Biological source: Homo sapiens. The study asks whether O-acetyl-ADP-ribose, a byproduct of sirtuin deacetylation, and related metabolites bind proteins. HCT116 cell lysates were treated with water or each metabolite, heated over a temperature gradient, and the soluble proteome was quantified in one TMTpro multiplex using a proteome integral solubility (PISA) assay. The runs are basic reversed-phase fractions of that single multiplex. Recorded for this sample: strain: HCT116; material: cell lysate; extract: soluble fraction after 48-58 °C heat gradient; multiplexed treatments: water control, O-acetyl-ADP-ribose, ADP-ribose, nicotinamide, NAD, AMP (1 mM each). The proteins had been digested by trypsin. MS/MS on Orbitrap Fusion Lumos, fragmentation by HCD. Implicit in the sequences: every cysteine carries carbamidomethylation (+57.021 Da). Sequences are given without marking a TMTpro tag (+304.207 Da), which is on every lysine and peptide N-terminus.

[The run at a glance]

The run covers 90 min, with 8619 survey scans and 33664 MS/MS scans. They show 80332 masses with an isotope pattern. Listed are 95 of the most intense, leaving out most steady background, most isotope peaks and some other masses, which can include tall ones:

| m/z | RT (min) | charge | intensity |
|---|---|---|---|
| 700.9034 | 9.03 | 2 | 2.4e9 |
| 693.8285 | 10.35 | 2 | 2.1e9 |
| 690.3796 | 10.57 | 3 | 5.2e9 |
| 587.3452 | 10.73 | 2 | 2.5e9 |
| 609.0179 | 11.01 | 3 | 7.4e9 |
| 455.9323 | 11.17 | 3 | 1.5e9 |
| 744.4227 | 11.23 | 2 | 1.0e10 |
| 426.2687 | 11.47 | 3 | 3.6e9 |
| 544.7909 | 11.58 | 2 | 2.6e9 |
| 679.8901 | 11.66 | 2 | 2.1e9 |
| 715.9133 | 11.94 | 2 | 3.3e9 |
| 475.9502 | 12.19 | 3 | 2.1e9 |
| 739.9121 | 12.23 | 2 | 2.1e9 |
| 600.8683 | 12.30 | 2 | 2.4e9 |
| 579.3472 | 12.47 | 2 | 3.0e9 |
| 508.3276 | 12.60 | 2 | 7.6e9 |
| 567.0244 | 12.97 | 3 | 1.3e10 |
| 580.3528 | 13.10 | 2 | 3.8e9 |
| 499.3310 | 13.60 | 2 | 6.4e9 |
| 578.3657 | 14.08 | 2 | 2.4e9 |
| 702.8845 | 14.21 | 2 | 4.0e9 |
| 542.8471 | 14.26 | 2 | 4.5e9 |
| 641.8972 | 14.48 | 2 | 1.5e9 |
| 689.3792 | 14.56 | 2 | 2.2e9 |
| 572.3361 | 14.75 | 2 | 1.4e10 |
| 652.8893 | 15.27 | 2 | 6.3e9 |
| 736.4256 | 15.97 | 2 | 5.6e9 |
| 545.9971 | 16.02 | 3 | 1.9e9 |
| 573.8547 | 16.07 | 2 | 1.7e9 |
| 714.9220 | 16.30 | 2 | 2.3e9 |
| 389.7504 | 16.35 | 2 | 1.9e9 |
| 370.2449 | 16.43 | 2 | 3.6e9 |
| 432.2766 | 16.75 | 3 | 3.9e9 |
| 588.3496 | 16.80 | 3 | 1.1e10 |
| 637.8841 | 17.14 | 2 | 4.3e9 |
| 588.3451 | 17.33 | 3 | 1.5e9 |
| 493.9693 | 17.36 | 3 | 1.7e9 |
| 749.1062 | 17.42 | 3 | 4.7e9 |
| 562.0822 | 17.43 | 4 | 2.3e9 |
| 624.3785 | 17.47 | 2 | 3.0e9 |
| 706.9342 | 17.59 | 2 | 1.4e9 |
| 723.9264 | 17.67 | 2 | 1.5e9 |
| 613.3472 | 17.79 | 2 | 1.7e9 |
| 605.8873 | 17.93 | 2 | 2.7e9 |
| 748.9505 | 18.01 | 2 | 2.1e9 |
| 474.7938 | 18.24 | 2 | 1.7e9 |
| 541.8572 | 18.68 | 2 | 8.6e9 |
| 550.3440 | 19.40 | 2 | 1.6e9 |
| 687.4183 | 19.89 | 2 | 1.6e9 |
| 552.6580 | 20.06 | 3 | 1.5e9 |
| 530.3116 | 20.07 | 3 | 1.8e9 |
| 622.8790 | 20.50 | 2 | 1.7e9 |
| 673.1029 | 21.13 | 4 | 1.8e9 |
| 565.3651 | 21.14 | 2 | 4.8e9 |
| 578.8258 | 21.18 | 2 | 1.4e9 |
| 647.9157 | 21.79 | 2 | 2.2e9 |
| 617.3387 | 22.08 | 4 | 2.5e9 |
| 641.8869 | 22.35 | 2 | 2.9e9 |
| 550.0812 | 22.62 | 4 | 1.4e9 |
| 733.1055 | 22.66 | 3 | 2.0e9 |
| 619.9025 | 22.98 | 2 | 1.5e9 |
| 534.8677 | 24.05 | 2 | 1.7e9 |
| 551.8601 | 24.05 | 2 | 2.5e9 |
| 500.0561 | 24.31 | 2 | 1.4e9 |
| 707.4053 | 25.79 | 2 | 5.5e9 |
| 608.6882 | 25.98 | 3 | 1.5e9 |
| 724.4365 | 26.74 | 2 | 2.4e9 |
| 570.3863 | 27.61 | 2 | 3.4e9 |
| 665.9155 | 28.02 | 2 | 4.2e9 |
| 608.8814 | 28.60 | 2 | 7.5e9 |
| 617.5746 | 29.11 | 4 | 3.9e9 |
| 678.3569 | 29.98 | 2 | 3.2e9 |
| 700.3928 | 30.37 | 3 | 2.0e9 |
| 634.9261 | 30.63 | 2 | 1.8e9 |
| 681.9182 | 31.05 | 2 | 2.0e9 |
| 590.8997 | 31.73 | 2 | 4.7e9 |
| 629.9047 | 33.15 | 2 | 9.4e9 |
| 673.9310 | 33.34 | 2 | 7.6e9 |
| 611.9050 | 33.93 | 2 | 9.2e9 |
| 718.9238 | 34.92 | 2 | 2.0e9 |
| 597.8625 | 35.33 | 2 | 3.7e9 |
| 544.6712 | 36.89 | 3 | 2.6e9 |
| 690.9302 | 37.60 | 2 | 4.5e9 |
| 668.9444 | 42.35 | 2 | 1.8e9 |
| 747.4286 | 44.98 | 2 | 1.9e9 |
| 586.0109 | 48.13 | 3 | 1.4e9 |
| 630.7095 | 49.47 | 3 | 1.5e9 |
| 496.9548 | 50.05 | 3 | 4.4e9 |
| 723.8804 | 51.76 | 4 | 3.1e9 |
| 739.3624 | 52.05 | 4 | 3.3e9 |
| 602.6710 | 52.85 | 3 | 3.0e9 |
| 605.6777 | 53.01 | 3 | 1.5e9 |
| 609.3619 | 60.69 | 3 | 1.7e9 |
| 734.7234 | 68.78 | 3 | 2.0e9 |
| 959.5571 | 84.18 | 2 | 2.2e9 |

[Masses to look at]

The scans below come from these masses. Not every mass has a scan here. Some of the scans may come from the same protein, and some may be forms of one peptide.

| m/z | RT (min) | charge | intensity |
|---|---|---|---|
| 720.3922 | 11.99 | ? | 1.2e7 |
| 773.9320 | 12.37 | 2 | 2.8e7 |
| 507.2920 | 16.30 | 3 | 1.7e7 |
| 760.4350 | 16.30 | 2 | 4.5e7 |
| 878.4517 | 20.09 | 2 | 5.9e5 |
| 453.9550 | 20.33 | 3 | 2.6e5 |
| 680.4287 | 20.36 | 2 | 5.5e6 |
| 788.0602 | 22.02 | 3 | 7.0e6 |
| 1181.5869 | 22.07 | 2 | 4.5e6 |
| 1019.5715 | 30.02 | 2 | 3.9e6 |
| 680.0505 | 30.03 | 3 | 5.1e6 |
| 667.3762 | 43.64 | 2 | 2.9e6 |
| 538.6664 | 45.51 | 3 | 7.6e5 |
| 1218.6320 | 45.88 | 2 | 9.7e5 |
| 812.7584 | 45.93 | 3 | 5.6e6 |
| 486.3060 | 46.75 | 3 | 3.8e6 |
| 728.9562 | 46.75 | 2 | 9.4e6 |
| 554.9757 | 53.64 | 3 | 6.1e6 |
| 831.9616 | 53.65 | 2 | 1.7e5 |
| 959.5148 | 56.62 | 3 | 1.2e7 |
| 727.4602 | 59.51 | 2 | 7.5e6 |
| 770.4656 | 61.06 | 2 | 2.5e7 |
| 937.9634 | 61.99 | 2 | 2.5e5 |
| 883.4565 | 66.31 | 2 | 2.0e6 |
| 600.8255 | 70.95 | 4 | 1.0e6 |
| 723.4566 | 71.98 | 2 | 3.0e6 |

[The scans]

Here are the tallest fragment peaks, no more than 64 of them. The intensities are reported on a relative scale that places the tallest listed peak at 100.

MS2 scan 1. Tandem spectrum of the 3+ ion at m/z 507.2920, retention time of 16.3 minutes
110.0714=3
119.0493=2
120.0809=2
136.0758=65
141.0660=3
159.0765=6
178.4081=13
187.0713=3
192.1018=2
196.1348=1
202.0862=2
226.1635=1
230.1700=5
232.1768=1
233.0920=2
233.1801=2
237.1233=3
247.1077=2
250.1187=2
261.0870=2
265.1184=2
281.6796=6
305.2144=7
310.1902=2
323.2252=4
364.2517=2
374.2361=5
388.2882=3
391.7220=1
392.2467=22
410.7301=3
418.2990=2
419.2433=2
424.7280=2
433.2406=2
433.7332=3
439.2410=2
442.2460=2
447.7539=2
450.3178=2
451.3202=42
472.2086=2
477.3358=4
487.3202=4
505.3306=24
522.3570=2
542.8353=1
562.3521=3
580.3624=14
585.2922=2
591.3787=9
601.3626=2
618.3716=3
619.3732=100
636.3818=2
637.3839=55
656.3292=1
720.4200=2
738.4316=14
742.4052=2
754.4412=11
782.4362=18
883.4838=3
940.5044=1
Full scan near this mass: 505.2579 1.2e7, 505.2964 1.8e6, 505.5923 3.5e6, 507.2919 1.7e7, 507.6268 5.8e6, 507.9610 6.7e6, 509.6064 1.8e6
Sequence: SLNYTGEK
ID confidence: secure
Protein: Fanconi anemia group I protein (FANCI, Q9NVI1)
Ions assigned:
451.3202 y1
226.1635 y1^2
580.3624 y2
637.3839 y3
738.4316 y4
392.2467 b1
505.3306 b2
619.3732 b3
782.4362 b4
883.4838 b5
940.5044 b6
562.3521 y2-H2O
281.6796 y2-H2O^2
310.1902 y3-H2O^2
720.4200 y4-H2O
442.2460 y5-H2O^2
487.3202 b2-H2O
601.3626 b3-H2O
364.2517 a1
477.3358 a2
591.3787 a3
754.4412 a4
141.0660 internal TG-H2O
159.0765 internal TG
187.0713 internal GE
237.1233 internal YT-CO
247.1077 internal YT-H2O
265.1184 internal YT
136.0758 Imm-Y
305.2144 whole tag

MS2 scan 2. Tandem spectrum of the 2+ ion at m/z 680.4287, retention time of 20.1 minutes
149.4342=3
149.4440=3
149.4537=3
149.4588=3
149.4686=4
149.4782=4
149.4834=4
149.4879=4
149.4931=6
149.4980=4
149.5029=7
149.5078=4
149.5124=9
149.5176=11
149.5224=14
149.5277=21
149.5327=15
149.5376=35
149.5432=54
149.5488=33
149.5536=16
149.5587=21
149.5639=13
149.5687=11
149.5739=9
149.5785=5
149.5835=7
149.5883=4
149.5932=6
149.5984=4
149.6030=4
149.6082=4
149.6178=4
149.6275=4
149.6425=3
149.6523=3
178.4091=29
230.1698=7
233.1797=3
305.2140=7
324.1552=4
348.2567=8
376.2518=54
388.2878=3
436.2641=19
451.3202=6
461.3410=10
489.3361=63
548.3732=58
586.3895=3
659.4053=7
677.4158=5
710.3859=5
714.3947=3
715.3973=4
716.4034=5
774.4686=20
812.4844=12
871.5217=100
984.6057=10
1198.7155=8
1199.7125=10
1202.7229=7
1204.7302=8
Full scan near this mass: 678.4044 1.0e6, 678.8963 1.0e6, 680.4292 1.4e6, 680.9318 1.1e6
Sequence: ALPPEPK
ID confidence: secure
Protein: FAS-associated factor 1 (FAF1, Q9UNN5)
Ions assigned:
451.3202 y1
548.3732 y2
677.4158 y3
774.4686 y4
871.5217 y5
436.2641 y5^2
984.6057 y6
376.2518 b1
489.3361 b2
586.3895 b3
812.4844 b5
659.4053 y3-H2O
348.2567 a1
461.3410 a2
324.1552 internal PPE
305.2140 whole tag

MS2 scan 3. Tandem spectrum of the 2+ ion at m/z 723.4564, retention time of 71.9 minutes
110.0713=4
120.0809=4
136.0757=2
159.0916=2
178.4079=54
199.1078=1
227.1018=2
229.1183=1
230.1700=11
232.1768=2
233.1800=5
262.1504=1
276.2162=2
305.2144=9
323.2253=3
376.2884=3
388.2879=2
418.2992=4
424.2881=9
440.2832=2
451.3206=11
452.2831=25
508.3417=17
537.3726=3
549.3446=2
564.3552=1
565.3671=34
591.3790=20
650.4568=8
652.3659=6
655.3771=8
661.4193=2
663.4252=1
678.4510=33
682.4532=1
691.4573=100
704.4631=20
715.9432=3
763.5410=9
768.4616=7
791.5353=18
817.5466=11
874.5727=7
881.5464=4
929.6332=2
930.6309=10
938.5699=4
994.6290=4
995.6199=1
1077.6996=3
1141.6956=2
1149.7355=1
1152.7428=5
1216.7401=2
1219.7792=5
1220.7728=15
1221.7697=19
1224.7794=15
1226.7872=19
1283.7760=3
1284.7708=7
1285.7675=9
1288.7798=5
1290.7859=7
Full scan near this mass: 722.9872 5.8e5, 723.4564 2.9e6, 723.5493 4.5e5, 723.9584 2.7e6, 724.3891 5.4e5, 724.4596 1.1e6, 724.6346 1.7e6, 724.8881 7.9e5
Sequence: FLIIM[Oxidation]GK
ID confidence: secure
Protein: FAS-associated factor 1 (FAF1, Q9UNN5)
Ions assigned:
451.3206 y1
508.3417 y2
655.3771 y3
768.4616 y4
881.5464 y5
994.6290 y6
452.2831 b1
565.3671 b2
678.4510 b3
791.5353 b4
938.5699 b5
591.3790 y3-CH4SO
704.4631 y4-CH4SO
817.5466 y5-CH4SO
930.6309 y6-CH4SO
874.5727 b5-CH4SO
424.2881 a1
537.3726 a2
650.4568 a3
763.5410 a4
691.4573 prec-CH4SO^2
120.0809 Imm-F
305.2144 whole tag

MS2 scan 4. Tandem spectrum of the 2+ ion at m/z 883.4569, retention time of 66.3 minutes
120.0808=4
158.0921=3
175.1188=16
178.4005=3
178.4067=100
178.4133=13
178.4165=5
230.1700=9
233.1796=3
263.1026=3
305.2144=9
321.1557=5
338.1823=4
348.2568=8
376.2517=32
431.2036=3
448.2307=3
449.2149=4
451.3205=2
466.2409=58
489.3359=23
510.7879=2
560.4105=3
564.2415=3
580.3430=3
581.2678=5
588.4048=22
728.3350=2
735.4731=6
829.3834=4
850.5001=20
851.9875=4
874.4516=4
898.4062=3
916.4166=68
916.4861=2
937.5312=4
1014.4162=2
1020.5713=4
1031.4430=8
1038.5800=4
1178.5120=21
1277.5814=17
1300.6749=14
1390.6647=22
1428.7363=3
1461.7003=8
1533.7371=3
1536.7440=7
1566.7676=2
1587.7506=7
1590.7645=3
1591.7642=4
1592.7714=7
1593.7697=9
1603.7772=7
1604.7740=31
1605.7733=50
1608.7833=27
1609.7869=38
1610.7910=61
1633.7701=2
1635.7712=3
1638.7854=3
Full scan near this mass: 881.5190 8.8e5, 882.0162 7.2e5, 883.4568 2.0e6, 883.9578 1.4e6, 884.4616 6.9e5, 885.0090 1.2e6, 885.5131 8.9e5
Sequence: ALVFDSTFDQYR
ID confidence: secure
Protein: Translation factor GUF1, mitochondrial (GUF1, Q8N442)
Ions assigned:
175.1188 y1
338.1823 y2
466.2409 y3
581.2678 y4
728.3350 y5
829.3834 y6
916.4166 y7
1031.4430 y8
1178.5120 y9
1277.5814 y10
1390.6647 y11
376.2517 b1
489.3359 b2
588.4048 b3
735.4731 b4
850.5001 b5
937.5312 b6
1038.5800 b7
1300.6749 b9
1428.7363 b10
158.0921 y1-NH3
321.1557 y2-NH3
448.2307 y3-H2O
449.2149 y3-NH3
564.2415 y4-NH3
898.4062 y7-H2O
1014.4162 y8-NH3
1020.5713 b7-H2O
348.2568 a1
560.4105 a3
874.4516 prec-H2O^2
263.1026 internal FD
120.0808 Imm-F
305.2144 whole tag

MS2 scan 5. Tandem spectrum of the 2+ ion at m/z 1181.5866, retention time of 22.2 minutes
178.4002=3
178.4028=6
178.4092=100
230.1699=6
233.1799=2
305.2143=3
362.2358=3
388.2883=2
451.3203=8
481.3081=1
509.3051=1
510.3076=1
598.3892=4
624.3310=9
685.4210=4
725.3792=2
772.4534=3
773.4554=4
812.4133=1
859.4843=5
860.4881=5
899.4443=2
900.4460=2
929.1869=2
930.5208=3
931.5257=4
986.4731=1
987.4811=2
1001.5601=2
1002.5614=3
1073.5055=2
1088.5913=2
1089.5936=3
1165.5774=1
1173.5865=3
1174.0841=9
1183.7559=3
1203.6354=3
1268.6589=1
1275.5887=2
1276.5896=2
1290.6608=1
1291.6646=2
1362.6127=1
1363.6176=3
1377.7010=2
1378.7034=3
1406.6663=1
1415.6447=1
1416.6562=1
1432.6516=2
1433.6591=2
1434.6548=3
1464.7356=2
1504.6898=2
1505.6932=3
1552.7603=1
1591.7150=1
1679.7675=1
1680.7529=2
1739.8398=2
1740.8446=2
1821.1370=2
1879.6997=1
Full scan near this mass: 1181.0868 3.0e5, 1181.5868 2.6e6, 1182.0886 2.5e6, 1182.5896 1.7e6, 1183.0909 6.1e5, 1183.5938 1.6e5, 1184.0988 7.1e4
Sequence: GFDTSSSSSNSAASSSFK
ID confidence: secure
Protein: Nuclear pore complex protein Nup153 (NUP153, P49790)
Ions assigned:
451.3203 y1
598.3892 y2
685.4210 y3
772.4534 y4
859.4843 y5
930.5208 y6
1001.5601 y7
1088.5913 y8
362.2358 b1
509.3051 b2
624.3310 b3
725.3792 b4
812.4133 b5
899.4443 b6
986.4731 b7
1073.5055 b8
1432.6516 b12
481.3081 a2
305.2143 whole tag
860.4881 y5 isotope
1433.6591 b12 isotope
1434.6548 b12 2nd isotope

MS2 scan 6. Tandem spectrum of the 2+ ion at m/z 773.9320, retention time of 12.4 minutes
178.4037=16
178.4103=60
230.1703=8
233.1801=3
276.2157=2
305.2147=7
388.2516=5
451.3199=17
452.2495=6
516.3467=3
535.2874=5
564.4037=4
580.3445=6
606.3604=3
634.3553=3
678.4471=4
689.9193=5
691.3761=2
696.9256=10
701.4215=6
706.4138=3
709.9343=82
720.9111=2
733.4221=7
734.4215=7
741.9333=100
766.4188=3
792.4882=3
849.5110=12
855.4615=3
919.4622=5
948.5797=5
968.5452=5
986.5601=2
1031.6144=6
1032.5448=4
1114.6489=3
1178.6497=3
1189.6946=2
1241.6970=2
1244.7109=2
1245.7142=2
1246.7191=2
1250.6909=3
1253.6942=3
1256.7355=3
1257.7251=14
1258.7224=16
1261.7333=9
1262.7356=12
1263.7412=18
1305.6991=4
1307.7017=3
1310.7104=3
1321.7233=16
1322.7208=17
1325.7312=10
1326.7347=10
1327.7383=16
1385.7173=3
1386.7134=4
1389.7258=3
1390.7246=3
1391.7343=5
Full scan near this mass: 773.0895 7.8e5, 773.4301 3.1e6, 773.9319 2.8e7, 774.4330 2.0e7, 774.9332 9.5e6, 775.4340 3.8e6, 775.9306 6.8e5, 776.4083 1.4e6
Sequence: M[Oxidation]M[Oxidation]VGNNLK
ID confidence: probable
Protein: Calcineurin subunit B type 1 (PPP3R1, P63098)
Ions assigned:
451.3199 y1
564.4037 y2
678.4471 y3
792.4882 y4
849.5110 y5
948.5797 y6
452.2495 b1
1031.6144 y7-CH4SO
535.2874 b2-CH4SO
634.3553 b3-CH4SO
691.3761 b4-CH4SO
919.4622 b6-CH4SO
1032.5448 b7-CH4SO
741.9333 prec-CH4SO^2
305.2147 whole tag

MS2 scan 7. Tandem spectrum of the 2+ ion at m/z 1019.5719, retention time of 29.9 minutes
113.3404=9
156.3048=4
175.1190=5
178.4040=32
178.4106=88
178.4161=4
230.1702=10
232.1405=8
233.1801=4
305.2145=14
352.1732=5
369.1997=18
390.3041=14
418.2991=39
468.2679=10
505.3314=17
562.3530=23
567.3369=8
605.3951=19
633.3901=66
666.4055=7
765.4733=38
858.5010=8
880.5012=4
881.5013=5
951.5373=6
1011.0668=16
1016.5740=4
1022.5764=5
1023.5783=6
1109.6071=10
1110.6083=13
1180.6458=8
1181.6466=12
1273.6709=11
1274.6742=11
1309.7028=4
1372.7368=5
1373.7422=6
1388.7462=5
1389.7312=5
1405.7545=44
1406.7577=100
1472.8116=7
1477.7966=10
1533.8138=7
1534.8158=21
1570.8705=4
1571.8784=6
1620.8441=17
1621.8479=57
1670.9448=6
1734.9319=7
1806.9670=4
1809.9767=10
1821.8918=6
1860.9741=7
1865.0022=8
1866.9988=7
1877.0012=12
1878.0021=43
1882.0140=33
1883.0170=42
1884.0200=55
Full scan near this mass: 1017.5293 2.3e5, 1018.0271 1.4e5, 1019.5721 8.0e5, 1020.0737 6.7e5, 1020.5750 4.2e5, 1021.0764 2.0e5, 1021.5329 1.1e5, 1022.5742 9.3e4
Sequence: LSGAPQASAADVVVVHGR
ID confidence: secure
Protein: 3-ketoacyl-CoA thiolase, peroxisomal (ACAA1, P09110)
Ions assigned:
175.1190 y1
232.1405 y2
369.1997 y3
468.2679 y4
567.3369 y5
666.4055 y6
765.4733 y7
880.5012 y8
951.5373 y9
1022.5764 y10
1109.6071 y11
1180.6458 y12
1405.7545 y14
1533.8138 y16
1620.8441 y17
418.2991 b1
505.3314 b2
562.3530 b3
633.3901 b4
858.5010 b6
1016.5740 b8
1273.6709 b11
1372.7368 b12
1570.8705 b14
352.1732 y3-NH3
390.3041 a1
605.3951 a4
1011.0668 prec-NH3^2
305.2145 whole tag
1110.6083 y11 isotope
1181.6466 y12 isotope
1274.6742 b11 isotope
1373.7422 b12 isotope
1571.8784 b14 isotope

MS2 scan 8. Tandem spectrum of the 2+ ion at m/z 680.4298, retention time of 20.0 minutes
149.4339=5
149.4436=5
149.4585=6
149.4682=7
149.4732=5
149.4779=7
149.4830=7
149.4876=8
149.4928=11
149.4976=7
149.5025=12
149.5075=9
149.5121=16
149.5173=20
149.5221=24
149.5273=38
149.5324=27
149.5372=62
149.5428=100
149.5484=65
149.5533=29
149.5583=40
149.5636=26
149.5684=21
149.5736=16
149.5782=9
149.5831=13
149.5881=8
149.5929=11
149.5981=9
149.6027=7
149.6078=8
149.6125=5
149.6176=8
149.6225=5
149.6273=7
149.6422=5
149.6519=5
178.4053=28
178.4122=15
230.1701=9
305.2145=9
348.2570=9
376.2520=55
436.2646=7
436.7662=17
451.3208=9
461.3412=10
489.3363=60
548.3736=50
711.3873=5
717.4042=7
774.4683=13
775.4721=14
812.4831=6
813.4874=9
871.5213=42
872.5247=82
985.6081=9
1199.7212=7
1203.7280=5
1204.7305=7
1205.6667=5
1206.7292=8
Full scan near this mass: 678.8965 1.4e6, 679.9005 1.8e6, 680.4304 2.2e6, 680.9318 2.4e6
The same precursor as scan 2 and at about the same time. Recurring here: scan 2's b1, b2, b5, y1, y2, y4, y5 and y5^2.
Sequence: ALPPEPK
ID confidence: secure
Protein: FAS-associated factor 1 (FAF1, Q9UNN5)
Ions assigned:
451.3208 y1
548.3736 y2
774.4683 y4
871.5213 y5
436.2646 y5^2
376.2520 b1
489.3363 b2
812.4831 b5
348.2570 a1
461.3412 a2
305.2145 whole tag

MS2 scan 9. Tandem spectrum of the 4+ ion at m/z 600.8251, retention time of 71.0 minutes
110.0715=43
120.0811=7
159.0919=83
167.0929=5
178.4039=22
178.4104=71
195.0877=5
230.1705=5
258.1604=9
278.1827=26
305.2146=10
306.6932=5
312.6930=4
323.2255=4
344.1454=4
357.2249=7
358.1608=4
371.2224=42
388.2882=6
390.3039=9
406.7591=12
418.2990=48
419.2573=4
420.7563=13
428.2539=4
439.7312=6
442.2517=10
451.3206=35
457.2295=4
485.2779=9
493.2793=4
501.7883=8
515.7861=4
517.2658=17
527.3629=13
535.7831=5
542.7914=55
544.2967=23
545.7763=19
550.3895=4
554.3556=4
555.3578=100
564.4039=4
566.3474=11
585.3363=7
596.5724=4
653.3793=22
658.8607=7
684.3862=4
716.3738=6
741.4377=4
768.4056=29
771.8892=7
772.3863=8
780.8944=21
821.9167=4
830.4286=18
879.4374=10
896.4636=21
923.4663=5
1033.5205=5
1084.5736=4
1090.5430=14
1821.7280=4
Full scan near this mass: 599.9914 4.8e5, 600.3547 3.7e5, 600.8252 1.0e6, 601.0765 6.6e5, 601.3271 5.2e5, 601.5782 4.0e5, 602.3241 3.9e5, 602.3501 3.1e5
Sequence: IHWVEDLIGHQDSDK
ID confidence: secure
Protein: RNA N(6)-adenosine-methyltransferase METTL16 (METTL16, Q86W50)
Ions assigned:
451.3206 y1
566.3474 y2
653.3793 y3
768.4056 y4
896.4636 y5
1033.5205 y6
517.2658 y6^2
1090.5430 y7
545.7763 y7^2
658.8607 y9^2
716.3738 y10^2
780.8944 y11^2
830.4286 y12^2
923.4663 y13^2
418.2990 b1
555.3578 b2
278.1827 b2^2
741.4377 b3
371.2224 b3^2
420.7563 b4^2
485.2779 b5^2
1084.5736 b6
542.7914 b6^2
684.3862 b9^2
879.4374 y5-NH3
439.7312 y5-H2O^2
771.8892 y11-H2O^2
772.3863 y11-NH3^2
821.9167 y12-NH3^2
390.3039 a1
527.3629 a2
596.5724 prec-NH3^4
167.0929 internal GH-CO
195.0877 internal GH
344.1454 internal VED
358.1608 internal EDL
457.2295 internal VEDL
110.0715 Imm-H
159.0919 Imm-W
305.2146 whole tag

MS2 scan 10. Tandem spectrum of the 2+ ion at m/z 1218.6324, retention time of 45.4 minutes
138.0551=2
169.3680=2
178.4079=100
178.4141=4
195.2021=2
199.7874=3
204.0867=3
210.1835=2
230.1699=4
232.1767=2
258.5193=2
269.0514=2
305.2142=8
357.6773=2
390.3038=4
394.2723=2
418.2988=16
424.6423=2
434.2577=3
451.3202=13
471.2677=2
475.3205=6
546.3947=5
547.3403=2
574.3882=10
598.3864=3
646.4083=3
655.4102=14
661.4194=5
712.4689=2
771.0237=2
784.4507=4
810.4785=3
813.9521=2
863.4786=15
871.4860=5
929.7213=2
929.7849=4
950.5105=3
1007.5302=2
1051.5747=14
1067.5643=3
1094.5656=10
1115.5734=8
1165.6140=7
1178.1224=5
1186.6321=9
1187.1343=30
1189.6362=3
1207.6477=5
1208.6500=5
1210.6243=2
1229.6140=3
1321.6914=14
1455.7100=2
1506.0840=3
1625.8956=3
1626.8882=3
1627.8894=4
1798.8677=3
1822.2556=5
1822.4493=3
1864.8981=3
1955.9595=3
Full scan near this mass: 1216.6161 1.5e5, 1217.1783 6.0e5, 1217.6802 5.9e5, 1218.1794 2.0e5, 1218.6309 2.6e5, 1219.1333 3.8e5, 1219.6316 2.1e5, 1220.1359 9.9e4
Sequence: IGVSSDSGSINPM[Oxidation]SEGFK
ID confidence: secure
Protein: Nuclear pore complex protein Nup153 (NUP153, P49790)
Ions assigned:
451.3202 y1
598.3864 y2
655.4102 y3
784.4507 y4
871.4860 y5
1115.5734 y7
1229.6140 y8
418.2988 b1
475.3205 b2
574.3882 b3
661.4194 b4
863.4786 b6
950.5105 b7
1007.5302 b8
1094.5656 b9
1207.6477 b10
1321.6914 b11
1051.5747 y7-CH4SO
1165.6140 y8-CH4SO
1798.8677 y15-CH4SO
1189.6362 b10-H2O
390.3038 a1
546.3947 a3
1186.6321 prec-CH4SO^2
305.2142 whole tag
1208.6500 b10 isotope

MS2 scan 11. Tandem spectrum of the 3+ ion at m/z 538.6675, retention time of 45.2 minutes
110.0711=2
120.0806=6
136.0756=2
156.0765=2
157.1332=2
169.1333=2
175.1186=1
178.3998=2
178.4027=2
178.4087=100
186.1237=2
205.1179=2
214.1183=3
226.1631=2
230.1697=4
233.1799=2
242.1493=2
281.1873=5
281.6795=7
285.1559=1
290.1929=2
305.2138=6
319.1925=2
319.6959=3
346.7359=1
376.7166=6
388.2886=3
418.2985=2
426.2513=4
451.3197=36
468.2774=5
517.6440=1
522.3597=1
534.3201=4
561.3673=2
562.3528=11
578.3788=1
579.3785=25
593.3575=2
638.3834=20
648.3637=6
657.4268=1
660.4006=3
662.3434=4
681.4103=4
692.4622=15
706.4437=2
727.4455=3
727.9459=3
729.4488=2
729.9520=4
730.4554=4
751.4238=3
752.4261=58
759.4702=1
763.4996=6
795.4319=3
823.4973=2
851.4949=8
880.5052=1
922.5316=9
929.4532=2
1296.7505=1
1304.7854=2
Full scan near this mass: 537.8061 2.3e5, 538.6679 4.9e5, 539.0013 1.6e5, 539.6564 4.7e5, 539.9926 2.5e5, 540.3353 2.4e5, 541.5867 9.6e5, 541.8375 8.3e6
Sequence: YAVNVALQK
ID confidence: secure
Protein: Fanconi anemia group I protein (FANCI, Q9NVI1)
Ions assigned:
451.3197 y1
226.1631 y1^2
579.3785 y2
290.1929 y2^2
692.4622 y3
346.7359 y3^2
763.4996 y4
468.2774 b1
638.3834 b3
752.4261 b4
851.4949 b5
922.5316 b6
561.3673 y2-H2O
562.3528 y2-NH3
281.6795 y2-NH3^2
823.4973 a5
186.1237 internal VN-CO
214.1183 internal VN
242.1493 internal LQ
285.1559 internal AVN
136.0756 Imm-Y
305.2138 whole tag

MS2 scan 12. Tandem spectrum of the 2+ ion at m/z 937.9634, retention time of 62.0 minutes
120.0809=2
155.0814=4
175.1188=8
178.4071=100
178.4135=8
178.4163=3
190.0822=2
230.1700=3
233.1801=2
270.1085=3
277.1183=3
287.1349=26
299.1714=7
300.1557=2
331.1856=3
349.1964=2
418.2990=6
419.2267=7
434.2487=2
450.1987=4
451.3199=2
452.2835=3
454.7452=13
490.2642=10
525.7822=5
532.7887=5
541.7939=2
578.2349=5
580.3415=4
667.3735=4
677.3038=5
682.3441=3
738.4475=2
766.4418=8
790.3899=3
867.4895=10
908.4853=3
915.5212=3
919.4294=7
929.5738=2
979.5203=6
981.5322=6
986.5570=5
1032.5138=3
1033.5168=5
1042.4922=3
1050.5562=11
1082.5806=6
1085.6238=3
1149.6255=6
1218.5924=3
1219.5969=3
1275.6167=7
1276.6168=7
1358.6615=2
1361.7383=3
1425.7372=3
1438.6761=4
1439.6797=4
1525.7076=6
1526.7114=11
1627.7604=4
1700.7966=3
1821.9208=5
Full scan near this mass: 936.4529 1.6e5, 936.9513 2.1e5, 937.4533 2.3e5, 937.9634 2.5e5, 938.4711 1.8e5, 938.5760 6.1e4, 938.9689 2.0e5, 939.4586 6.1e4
Sequence: IGTGM[Oxidation]GAAAVFEYPGN
ID confidence: secure
Protein: 3-ketoacyl-CoA thiolase, peroxisomal (ACAA1, P09110)
Ions assigned:
190.0822 y2
287.1349 y3
450.1987 y4
418.2990 b1
908.4853 b7
979.5203 b8
1050.5562 b9
1149.6255 b10
1425.7372 b12
270.1085 y3-NH3
915.5212 b8-CH4SO
986.5570 b9-CH4SO
1085.6238 b10-CH4SO
1361.7383 b12-CH4SO
120.0809 Imm-F

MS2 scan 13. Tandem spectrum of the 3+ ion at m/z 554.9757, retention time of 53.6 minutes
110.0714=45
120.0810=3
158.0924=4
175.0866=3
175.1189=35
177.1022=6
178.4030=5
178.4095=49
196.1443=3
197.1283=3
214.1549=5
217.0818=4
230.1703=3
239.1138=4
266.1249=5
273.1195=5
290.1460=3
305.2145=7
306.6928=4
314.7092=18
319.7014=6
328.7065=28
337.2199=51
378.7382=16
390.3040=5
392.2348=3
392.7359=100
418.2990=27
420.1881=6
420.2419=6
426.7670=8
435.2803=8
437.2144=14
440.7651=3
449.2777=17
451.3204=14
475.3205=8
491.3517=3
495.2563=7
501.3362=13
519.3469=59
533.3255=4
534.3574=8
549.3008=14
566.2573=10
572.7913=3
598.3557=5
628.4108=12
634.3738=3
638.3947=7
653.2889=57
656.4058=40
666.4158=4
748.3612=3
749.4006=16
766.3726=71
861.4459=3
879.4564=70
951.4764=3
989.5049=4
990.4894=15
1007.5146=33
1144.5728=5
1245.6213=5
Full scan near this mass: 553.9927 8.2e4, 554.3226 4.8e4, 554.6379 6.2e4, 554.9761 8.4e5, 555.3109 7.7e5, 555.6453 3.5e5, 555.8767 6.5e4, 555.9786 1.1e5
Sequence: LTHQLLSEFDR
ID confidence: secure
Protein: Protein N-terminal asparagine amidohydrolase (NTAN1, Q96AB6)
Ions assigned:
175.1189 y1
290.1460 y2
437.2144 y3
566.2573 y4
653.2889 y5
766.3726 y6
879.4564 y7
1007.5146 y8
1144.5728 y9
572.7913 y9^2
1245.6213 y10
418.2990 b1
519.3469 b2
656.4058 b3
328.7065 b3^2
392.7359 b4^2
449.2777 b5^2
158.0924 y1-NH3
273.1195 y2-NH3
420.1881 y3-NH3
748.3612 y6-H2O
861.4459 y7-H2O
989.5049 y8-H2O
990.4894 y8-NH3
495.2563 y8-H2O^2
501.3362 b2-H2O
638.3947 b3-H2O
319.7014 b3-H2O^2
440.7651 b5-NH3^2
390.3040 a1
491.3517 a2
628.4108 a3
549.3008 prec-NH3^3
217.0818 internal SE
239.1138 internal TH
266.1249 internal HQ
110.0714 Imm-H
120.0810 Imm-F
305.2145 whole tag

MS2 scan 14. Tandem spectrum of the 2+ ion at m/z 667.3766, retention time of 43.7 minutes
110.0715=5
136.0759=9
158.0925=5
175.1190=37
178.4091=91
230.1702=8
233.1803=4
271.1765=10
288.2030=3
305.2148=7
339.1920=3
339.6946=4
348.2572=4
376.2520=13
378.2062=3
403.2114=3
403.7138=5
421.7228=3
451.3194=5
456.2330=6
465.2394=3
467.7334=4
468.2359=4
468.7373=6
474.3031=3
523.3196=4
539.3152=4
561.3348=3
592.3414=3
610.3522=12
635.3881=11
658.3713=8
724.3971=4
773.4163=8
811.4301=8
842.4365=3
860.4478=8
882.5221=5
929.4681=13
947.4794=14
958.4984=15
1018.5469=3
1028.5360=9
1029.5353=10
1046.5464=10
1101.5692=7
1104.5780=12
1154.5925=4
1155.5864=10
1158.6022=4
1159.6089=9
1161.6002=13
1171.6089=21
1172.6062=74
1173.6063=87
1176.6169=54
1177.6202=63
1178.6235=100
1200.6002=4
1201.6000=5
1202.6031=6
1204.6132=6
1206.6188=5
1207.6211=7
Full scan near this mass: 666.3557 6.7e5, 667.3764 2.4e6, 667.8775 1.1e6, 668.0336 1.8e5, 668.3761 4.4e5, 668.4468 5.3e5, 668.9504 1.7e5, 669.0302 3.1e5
Sequence: AFSYSSVLR
ID confidence: secure
Protein: Zinc finger protein 16 (ZNF16, P17020)
Ions assigned:
175.1190 y1
288.2030 y2
474.3031 y4
561.3348 y5
724.3971 y6
811.4301 y7
958.4984 y8
376.2520 b1
523.3196 b2
610.3522 b3
773.4163 b4
860.4478 b5
947.4794 b6
1046.5464 b7
158.0925 y1-NH3
271.1765 y2-NH3
592.3414 b3-H2O
842.4365 b5-H2O
929.4681 b6-H2O
1028.5360 b7-H2O
348.2572 a1
1018.5469 a7
658.3713 prec-H2O^2
136.0759 Imm-Y
305.2148 whole tag
1029.5353 b7-H2O isotope

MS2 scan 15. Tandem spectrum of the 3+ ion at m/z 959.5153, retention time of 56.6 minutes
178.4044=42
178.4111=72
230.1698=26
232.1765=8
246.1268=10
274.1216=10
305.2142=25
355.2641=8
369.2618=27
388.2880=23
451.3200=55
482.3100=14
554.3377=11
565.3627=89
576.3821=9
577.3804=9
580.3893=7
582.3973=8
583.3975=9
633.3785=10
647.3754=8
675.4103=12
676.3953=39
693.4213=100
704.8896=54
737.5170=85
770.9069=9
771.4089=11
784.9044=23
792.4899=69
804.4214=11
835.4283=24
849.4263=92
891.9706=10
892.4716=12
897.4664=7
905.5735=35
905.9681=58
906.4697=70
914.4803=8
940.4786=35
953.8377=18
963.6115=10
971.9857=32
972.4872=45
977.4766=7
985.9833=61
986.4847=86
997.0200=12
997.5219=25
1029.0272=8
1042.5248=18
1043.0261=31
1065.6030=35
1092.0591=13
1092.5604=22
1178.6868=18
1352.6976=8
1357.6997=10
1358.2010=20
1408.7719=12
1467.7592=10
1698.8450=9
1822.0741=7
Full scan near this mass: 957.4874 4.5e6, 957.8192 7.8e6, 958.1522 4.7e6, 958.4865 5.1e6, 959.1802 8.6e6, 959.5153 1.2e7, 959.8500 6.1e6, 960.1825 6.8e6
Sequence: KPEGSWDCELCLVQNK via the M+1 peak
ID confidence: secure
Protein: Nuclear pore complex protein Nup153 (NUP153, P49790)
Ions assigned:
451.3200 y1
565.3627 y2
693.4213 y3
792.4899 y4
905.5735 y5
1065.6030 y6
1178.6868 y7
1467.7592 y9
737.5170 b1
369.2618 b1^2
963.6115 b3
482.3100 b3^2
554.3377 b5^2
647.3754 b6^2
1408.7719 b7
704.8896 b7^2
784.9044 b8^2
849.4263 b9^2
905.9681 b10^2
985.9833 b11^2
1042.5248 b12^2
1092.0591 b13^2
675.4103 y3-H2O
676.3953 y3-NH3
977.4766 b11-NH3^2
246.1268 internal LC-CO
274.1216 internal LC
305.2142 whole tag
906.4697 b10^2 isotope
986.4847 b11^2 isotope
1043.0261 b12^2 isotope
1092.5604 b13^2 isotope

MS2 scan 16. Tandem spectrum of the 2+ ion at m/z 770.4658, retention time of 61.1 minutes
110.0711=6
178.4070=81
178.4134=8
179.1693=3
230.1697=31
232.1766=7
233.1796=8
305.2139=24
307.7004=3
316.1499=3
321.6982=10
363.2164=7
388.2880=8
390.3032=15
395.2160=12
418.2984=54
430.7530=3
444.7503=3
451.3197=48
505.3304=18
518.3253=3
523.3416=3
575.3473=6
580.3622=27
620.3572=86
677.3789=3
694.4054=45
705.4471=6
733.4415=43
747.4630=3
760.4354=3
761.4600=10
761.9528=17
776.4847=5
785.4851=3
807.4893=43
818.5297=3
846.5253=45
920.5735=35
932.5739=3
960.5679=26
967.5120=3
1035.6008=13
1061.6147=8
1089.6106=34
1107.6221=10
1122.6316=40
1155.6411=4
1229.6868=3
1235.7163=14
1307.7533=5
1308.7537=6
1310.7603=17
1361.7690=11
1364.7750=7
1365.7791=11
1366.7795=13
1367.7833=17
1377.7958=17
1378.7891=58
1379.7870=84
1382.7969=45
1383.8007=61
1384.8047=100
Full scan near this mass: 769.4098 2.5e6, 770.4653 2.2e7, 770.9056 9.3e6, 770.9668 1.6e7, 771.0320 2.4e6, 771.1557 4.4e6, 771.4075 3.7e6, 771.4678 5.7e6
Sequence: LSDILNEK
ID confidence: secure
Protein: Fanconi anemia group I protein (FANCI, Q9NVI1)
Ions assigned:
451.3197 y1
580.3622 y2
694.4054 y3
807.4893 y4
920.5735 y5
1035.6008 y6
1122.6316 y7
418.2984 b1
505.3304 b2
620.3572 b3
733.4415 b4
846.5253 b5
960.5679 b6
1089.6106 b7
677.3789 y3-NH3
390.3032 a1
705.4471 a4
818.5297 a5
932.5739 a6
1061.6147 a7
761.4600 prec-H2O^2
761.9528 prec-NH3^2
316.1499 internal SDI
305.2139 whole tag

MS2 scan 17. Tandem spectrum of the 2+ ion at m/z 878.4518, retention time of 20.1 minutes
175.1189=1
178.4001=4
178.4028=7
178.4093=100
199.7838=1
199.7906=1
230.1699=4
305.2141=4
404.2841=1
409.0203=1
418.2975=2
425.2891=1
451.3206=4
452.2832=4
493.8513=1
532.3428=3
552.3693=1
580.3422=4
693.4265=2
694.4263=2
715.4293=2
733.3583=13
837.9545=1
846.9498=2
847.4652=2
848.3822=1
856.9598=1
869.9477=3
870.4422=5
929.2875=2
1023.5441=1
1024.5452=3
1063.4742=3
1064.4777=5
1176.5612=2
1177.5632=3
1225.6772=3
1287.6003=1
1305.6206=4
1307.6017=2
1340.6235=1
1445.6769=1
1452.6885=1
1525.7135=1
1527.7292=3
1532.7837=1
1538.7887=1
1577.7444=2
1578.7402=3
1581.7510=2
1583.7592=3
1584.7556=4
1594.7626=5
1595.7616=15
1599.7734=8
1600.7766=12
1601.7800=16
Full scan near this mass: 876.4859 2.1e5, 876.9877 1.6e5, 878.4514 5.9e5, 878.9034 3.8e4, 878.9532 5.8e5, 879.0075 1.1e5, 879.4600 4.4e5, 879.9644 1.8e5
Sequence: FQISQDSVGNSNR
ID confidence: probable
Protein: E3 ubiquitin-protein ligase RNF138 (RNF138, Q8WVD3)
Ions assigned:
175.1189 y1
733.3583 y7
848.3822 y8
1063.4742 y10
1176.5612 y11
452.2832 b1
580.3422 b2
693.4265 b3
1023.5441 b6
1287.6003 y12-NH3
305.2141 whole tag

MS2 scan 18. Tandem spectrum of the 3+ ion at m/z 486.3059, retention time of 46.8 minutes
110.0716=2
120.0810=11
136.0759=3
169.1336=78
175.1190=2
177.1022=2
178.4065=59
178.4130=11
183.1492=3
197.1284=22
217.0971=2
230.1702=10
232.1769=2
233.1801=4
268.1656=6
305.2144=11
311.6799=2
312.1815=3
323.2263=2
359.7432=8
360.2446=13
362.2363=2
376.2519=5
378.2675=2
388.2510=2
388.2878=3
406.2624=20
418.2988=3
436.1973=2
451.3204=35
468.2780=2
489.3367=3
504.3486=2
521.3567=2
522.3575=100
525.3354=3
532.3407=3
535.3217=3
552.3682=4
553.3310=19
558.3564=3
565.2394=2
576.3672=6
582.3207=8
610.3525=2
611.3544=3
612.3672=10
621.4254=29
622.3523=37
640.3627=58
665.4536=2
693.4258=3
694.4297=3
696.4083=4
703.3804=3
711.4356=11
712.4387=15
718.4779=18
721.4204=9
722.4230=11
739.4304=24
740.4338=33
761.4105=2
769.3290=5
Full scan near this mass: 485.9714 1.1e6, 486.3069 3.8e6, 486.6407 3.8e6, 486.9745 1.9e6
Sequence: TFSVPVAK
ID confidence: secure
Protein: Nuclear pore complex protein Nup153 (NUP153, P49790)
Ions assigned:
451.3204 y1
522.3575 y2
621.4254 y3
718.4779 y4
359.7432 y4^2
406.2624 b1
553.3310 b2
640.3627 b3
739.4304 b4
504.3486 y2-H2O
535.3217 b2-H2O
622.3523 b3-H2O
721.4204 b4-H2O
378.2675 a1
525.3354 a2
612.3672 a3
711.4356 a4
169.1336 internal VP-CO
197.1284 internal VP
268.1656 internal PVA
120.0810 Imm-F
305.2144 whole tag

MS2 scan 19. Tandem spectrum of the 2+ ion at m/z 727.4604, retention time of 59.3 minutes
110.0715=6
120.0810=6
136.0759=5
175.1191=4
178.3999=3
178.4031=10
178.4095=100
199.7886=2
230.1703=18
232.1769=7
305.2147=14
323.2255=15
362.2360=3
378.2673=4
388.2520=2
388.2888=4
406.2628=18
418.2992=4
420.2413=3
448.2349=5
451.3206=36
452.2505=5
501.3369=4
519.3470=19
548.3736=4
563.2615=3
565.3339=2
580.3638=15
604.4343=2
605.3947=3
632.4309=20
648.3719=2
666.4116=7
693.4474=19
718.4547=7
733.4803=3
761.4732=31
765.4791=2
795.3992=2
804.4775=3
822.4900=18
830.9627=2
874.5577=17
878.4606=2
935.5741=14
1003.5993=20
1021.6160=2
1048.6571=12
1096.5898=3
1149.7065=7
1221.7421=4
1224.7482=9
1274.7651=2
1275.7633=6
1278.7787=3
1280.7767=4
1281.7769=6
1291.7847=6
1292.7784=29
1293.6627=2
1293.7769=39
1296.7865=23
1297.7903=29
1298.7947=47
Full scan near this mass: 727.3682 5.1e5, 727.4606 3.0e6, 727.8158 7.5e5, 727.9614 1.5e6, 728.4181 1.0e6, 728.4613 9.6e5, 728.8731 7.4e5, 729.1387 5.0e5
Sequence: TLLELEK
ID confidence: probable
Protein: Lysine-specific demethylase 5C (KDM5C, P41229) (or a close relative)
Ions assigned:
451.3206 y1
580.3638 y2
693.4474 y3
822.4900 y4
935.5741 y5
1048.6571 y6
406.2628 b1
519.3470 b2
632.4309 b3
761.4732 b4
874.5577 b5
1003.5993 b6
804.4775 y4-H2O
501.3369 b2-H2O
378.2673 a1
604.4343 a3
733.4803 a4
718.4547 prec-H2O^2
305.2147 whole tag

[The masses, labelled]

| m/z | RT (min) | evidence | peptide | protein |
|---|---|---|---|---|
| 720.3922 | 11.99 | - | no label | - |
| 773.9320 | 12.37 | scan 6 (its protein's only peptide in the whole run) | M[Oxidation]M[Oxidation]VGNNLK | PPP3R1 (rests on one peptide) |
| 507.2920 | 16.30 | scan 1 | SLNYTGEK | FANCI |
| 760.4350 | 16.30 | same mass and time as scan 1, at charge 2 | SLNYTGEK | FANCI |
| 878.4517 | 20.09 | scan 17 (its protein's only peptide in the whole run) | FQISQDSVGNSNR | RNF138 (rests on one peptide) |
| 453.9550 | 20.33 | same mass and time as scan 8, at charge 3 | ALPPEPK | FAF1 |
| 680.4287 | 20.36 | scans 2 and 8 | ALPPEPK | FAF1 |
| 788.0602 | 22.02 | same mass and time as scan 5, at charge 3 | GFDTSSSSSNSAASSSFK | NUP153 |
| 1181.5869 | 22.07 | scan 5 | GFDTSSSSSNSAASSSFK | NUP153 |
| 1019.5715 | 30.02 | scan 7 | LSGAPQASAADVVVVHGR | ACAA1 |
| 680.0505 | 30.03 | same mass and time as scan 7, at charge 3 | LSGAPQASAADVVVVHGR | ACAA1 |
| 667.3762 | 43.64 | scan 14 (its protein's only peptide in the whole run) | AFSYSSVLR | ZNF16 (rests on one peptide) |
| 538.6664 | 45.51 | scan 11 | YAVNVALQK | FANCI |
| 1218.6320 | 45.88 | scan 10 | IGVSSDSGSINPM[Oxidation]SEGFK | NUP153 |
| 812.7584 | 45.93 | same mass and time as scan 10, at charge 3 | IGVSSDSGSINPM[Oxidation]SEGFK | NUP153 |
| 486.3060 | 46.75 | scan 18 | TFSVPVAK | NUP153 |
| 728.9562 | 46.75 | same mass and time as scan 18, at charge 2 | TFSVPVAK | NUP153 |
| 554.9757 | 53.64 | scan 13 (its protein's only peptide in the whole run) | LTHQLLSEFDR | NTAN1 (rests on one peptide) |
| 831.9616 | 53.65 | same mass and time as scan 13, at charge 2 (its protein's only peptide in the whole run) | LTHQLLSEFDR | NTAN1 (rests on one peptide) |
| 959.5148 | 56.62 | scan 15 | KPEGSWDCELCLVQNK via the M+1 peak | NUP153 |
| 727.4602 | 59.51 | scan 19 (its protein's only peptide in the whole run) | TLLELEK | KDM5C (or a close relative) (rests on one peptide) |
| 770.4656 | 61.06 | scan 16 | LSDILNEK | FANCI |
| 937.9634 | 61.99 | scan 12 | IGTGM[Oxidation]GAAAVFEYPGN | ACAA1 |
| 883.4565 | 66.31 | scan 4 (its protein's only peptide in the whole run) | ALVFDSTFDQYR | GUF1 (rests on one peptide) |
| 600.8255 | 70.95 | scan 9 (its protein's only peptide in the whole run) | IHWVEDLIGHQDSDK | METTL16 (rests on one peptide) |
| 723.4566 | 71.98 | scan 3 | FLIIM[Oxidation]GK | FAF1 |

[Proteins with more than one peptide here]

- Scans 1, 11 and 16: 3 peptides of Fanconi anemia group I protein (FANCI, Q9NVI1). These scans cover residues 781-788, 841-849 and 1222-1229 of its 1328 residues.
- Scans 2, 3 and 8: 2 peptides of FAS-associated factor 1 (FAF1, Q9UNN5). These scans cover residues 451-457 and 560-566 of its 650 residues.
- Scans 5, 10, 15 and 18: 4 peptides of Nuclear pore complex protein Nup153 (NUP153, P49790). These scans cover residues 548-555, 850-865, 887-904 and 934-951 of its 1475 residues.
- Scans 7 and 12: 2 peptides of 3-ketoacyl-CoA thiolase, peroxisomal (ACAA1, P09110). These scans cover residues 27-44 and 409-424 of its 424 residues.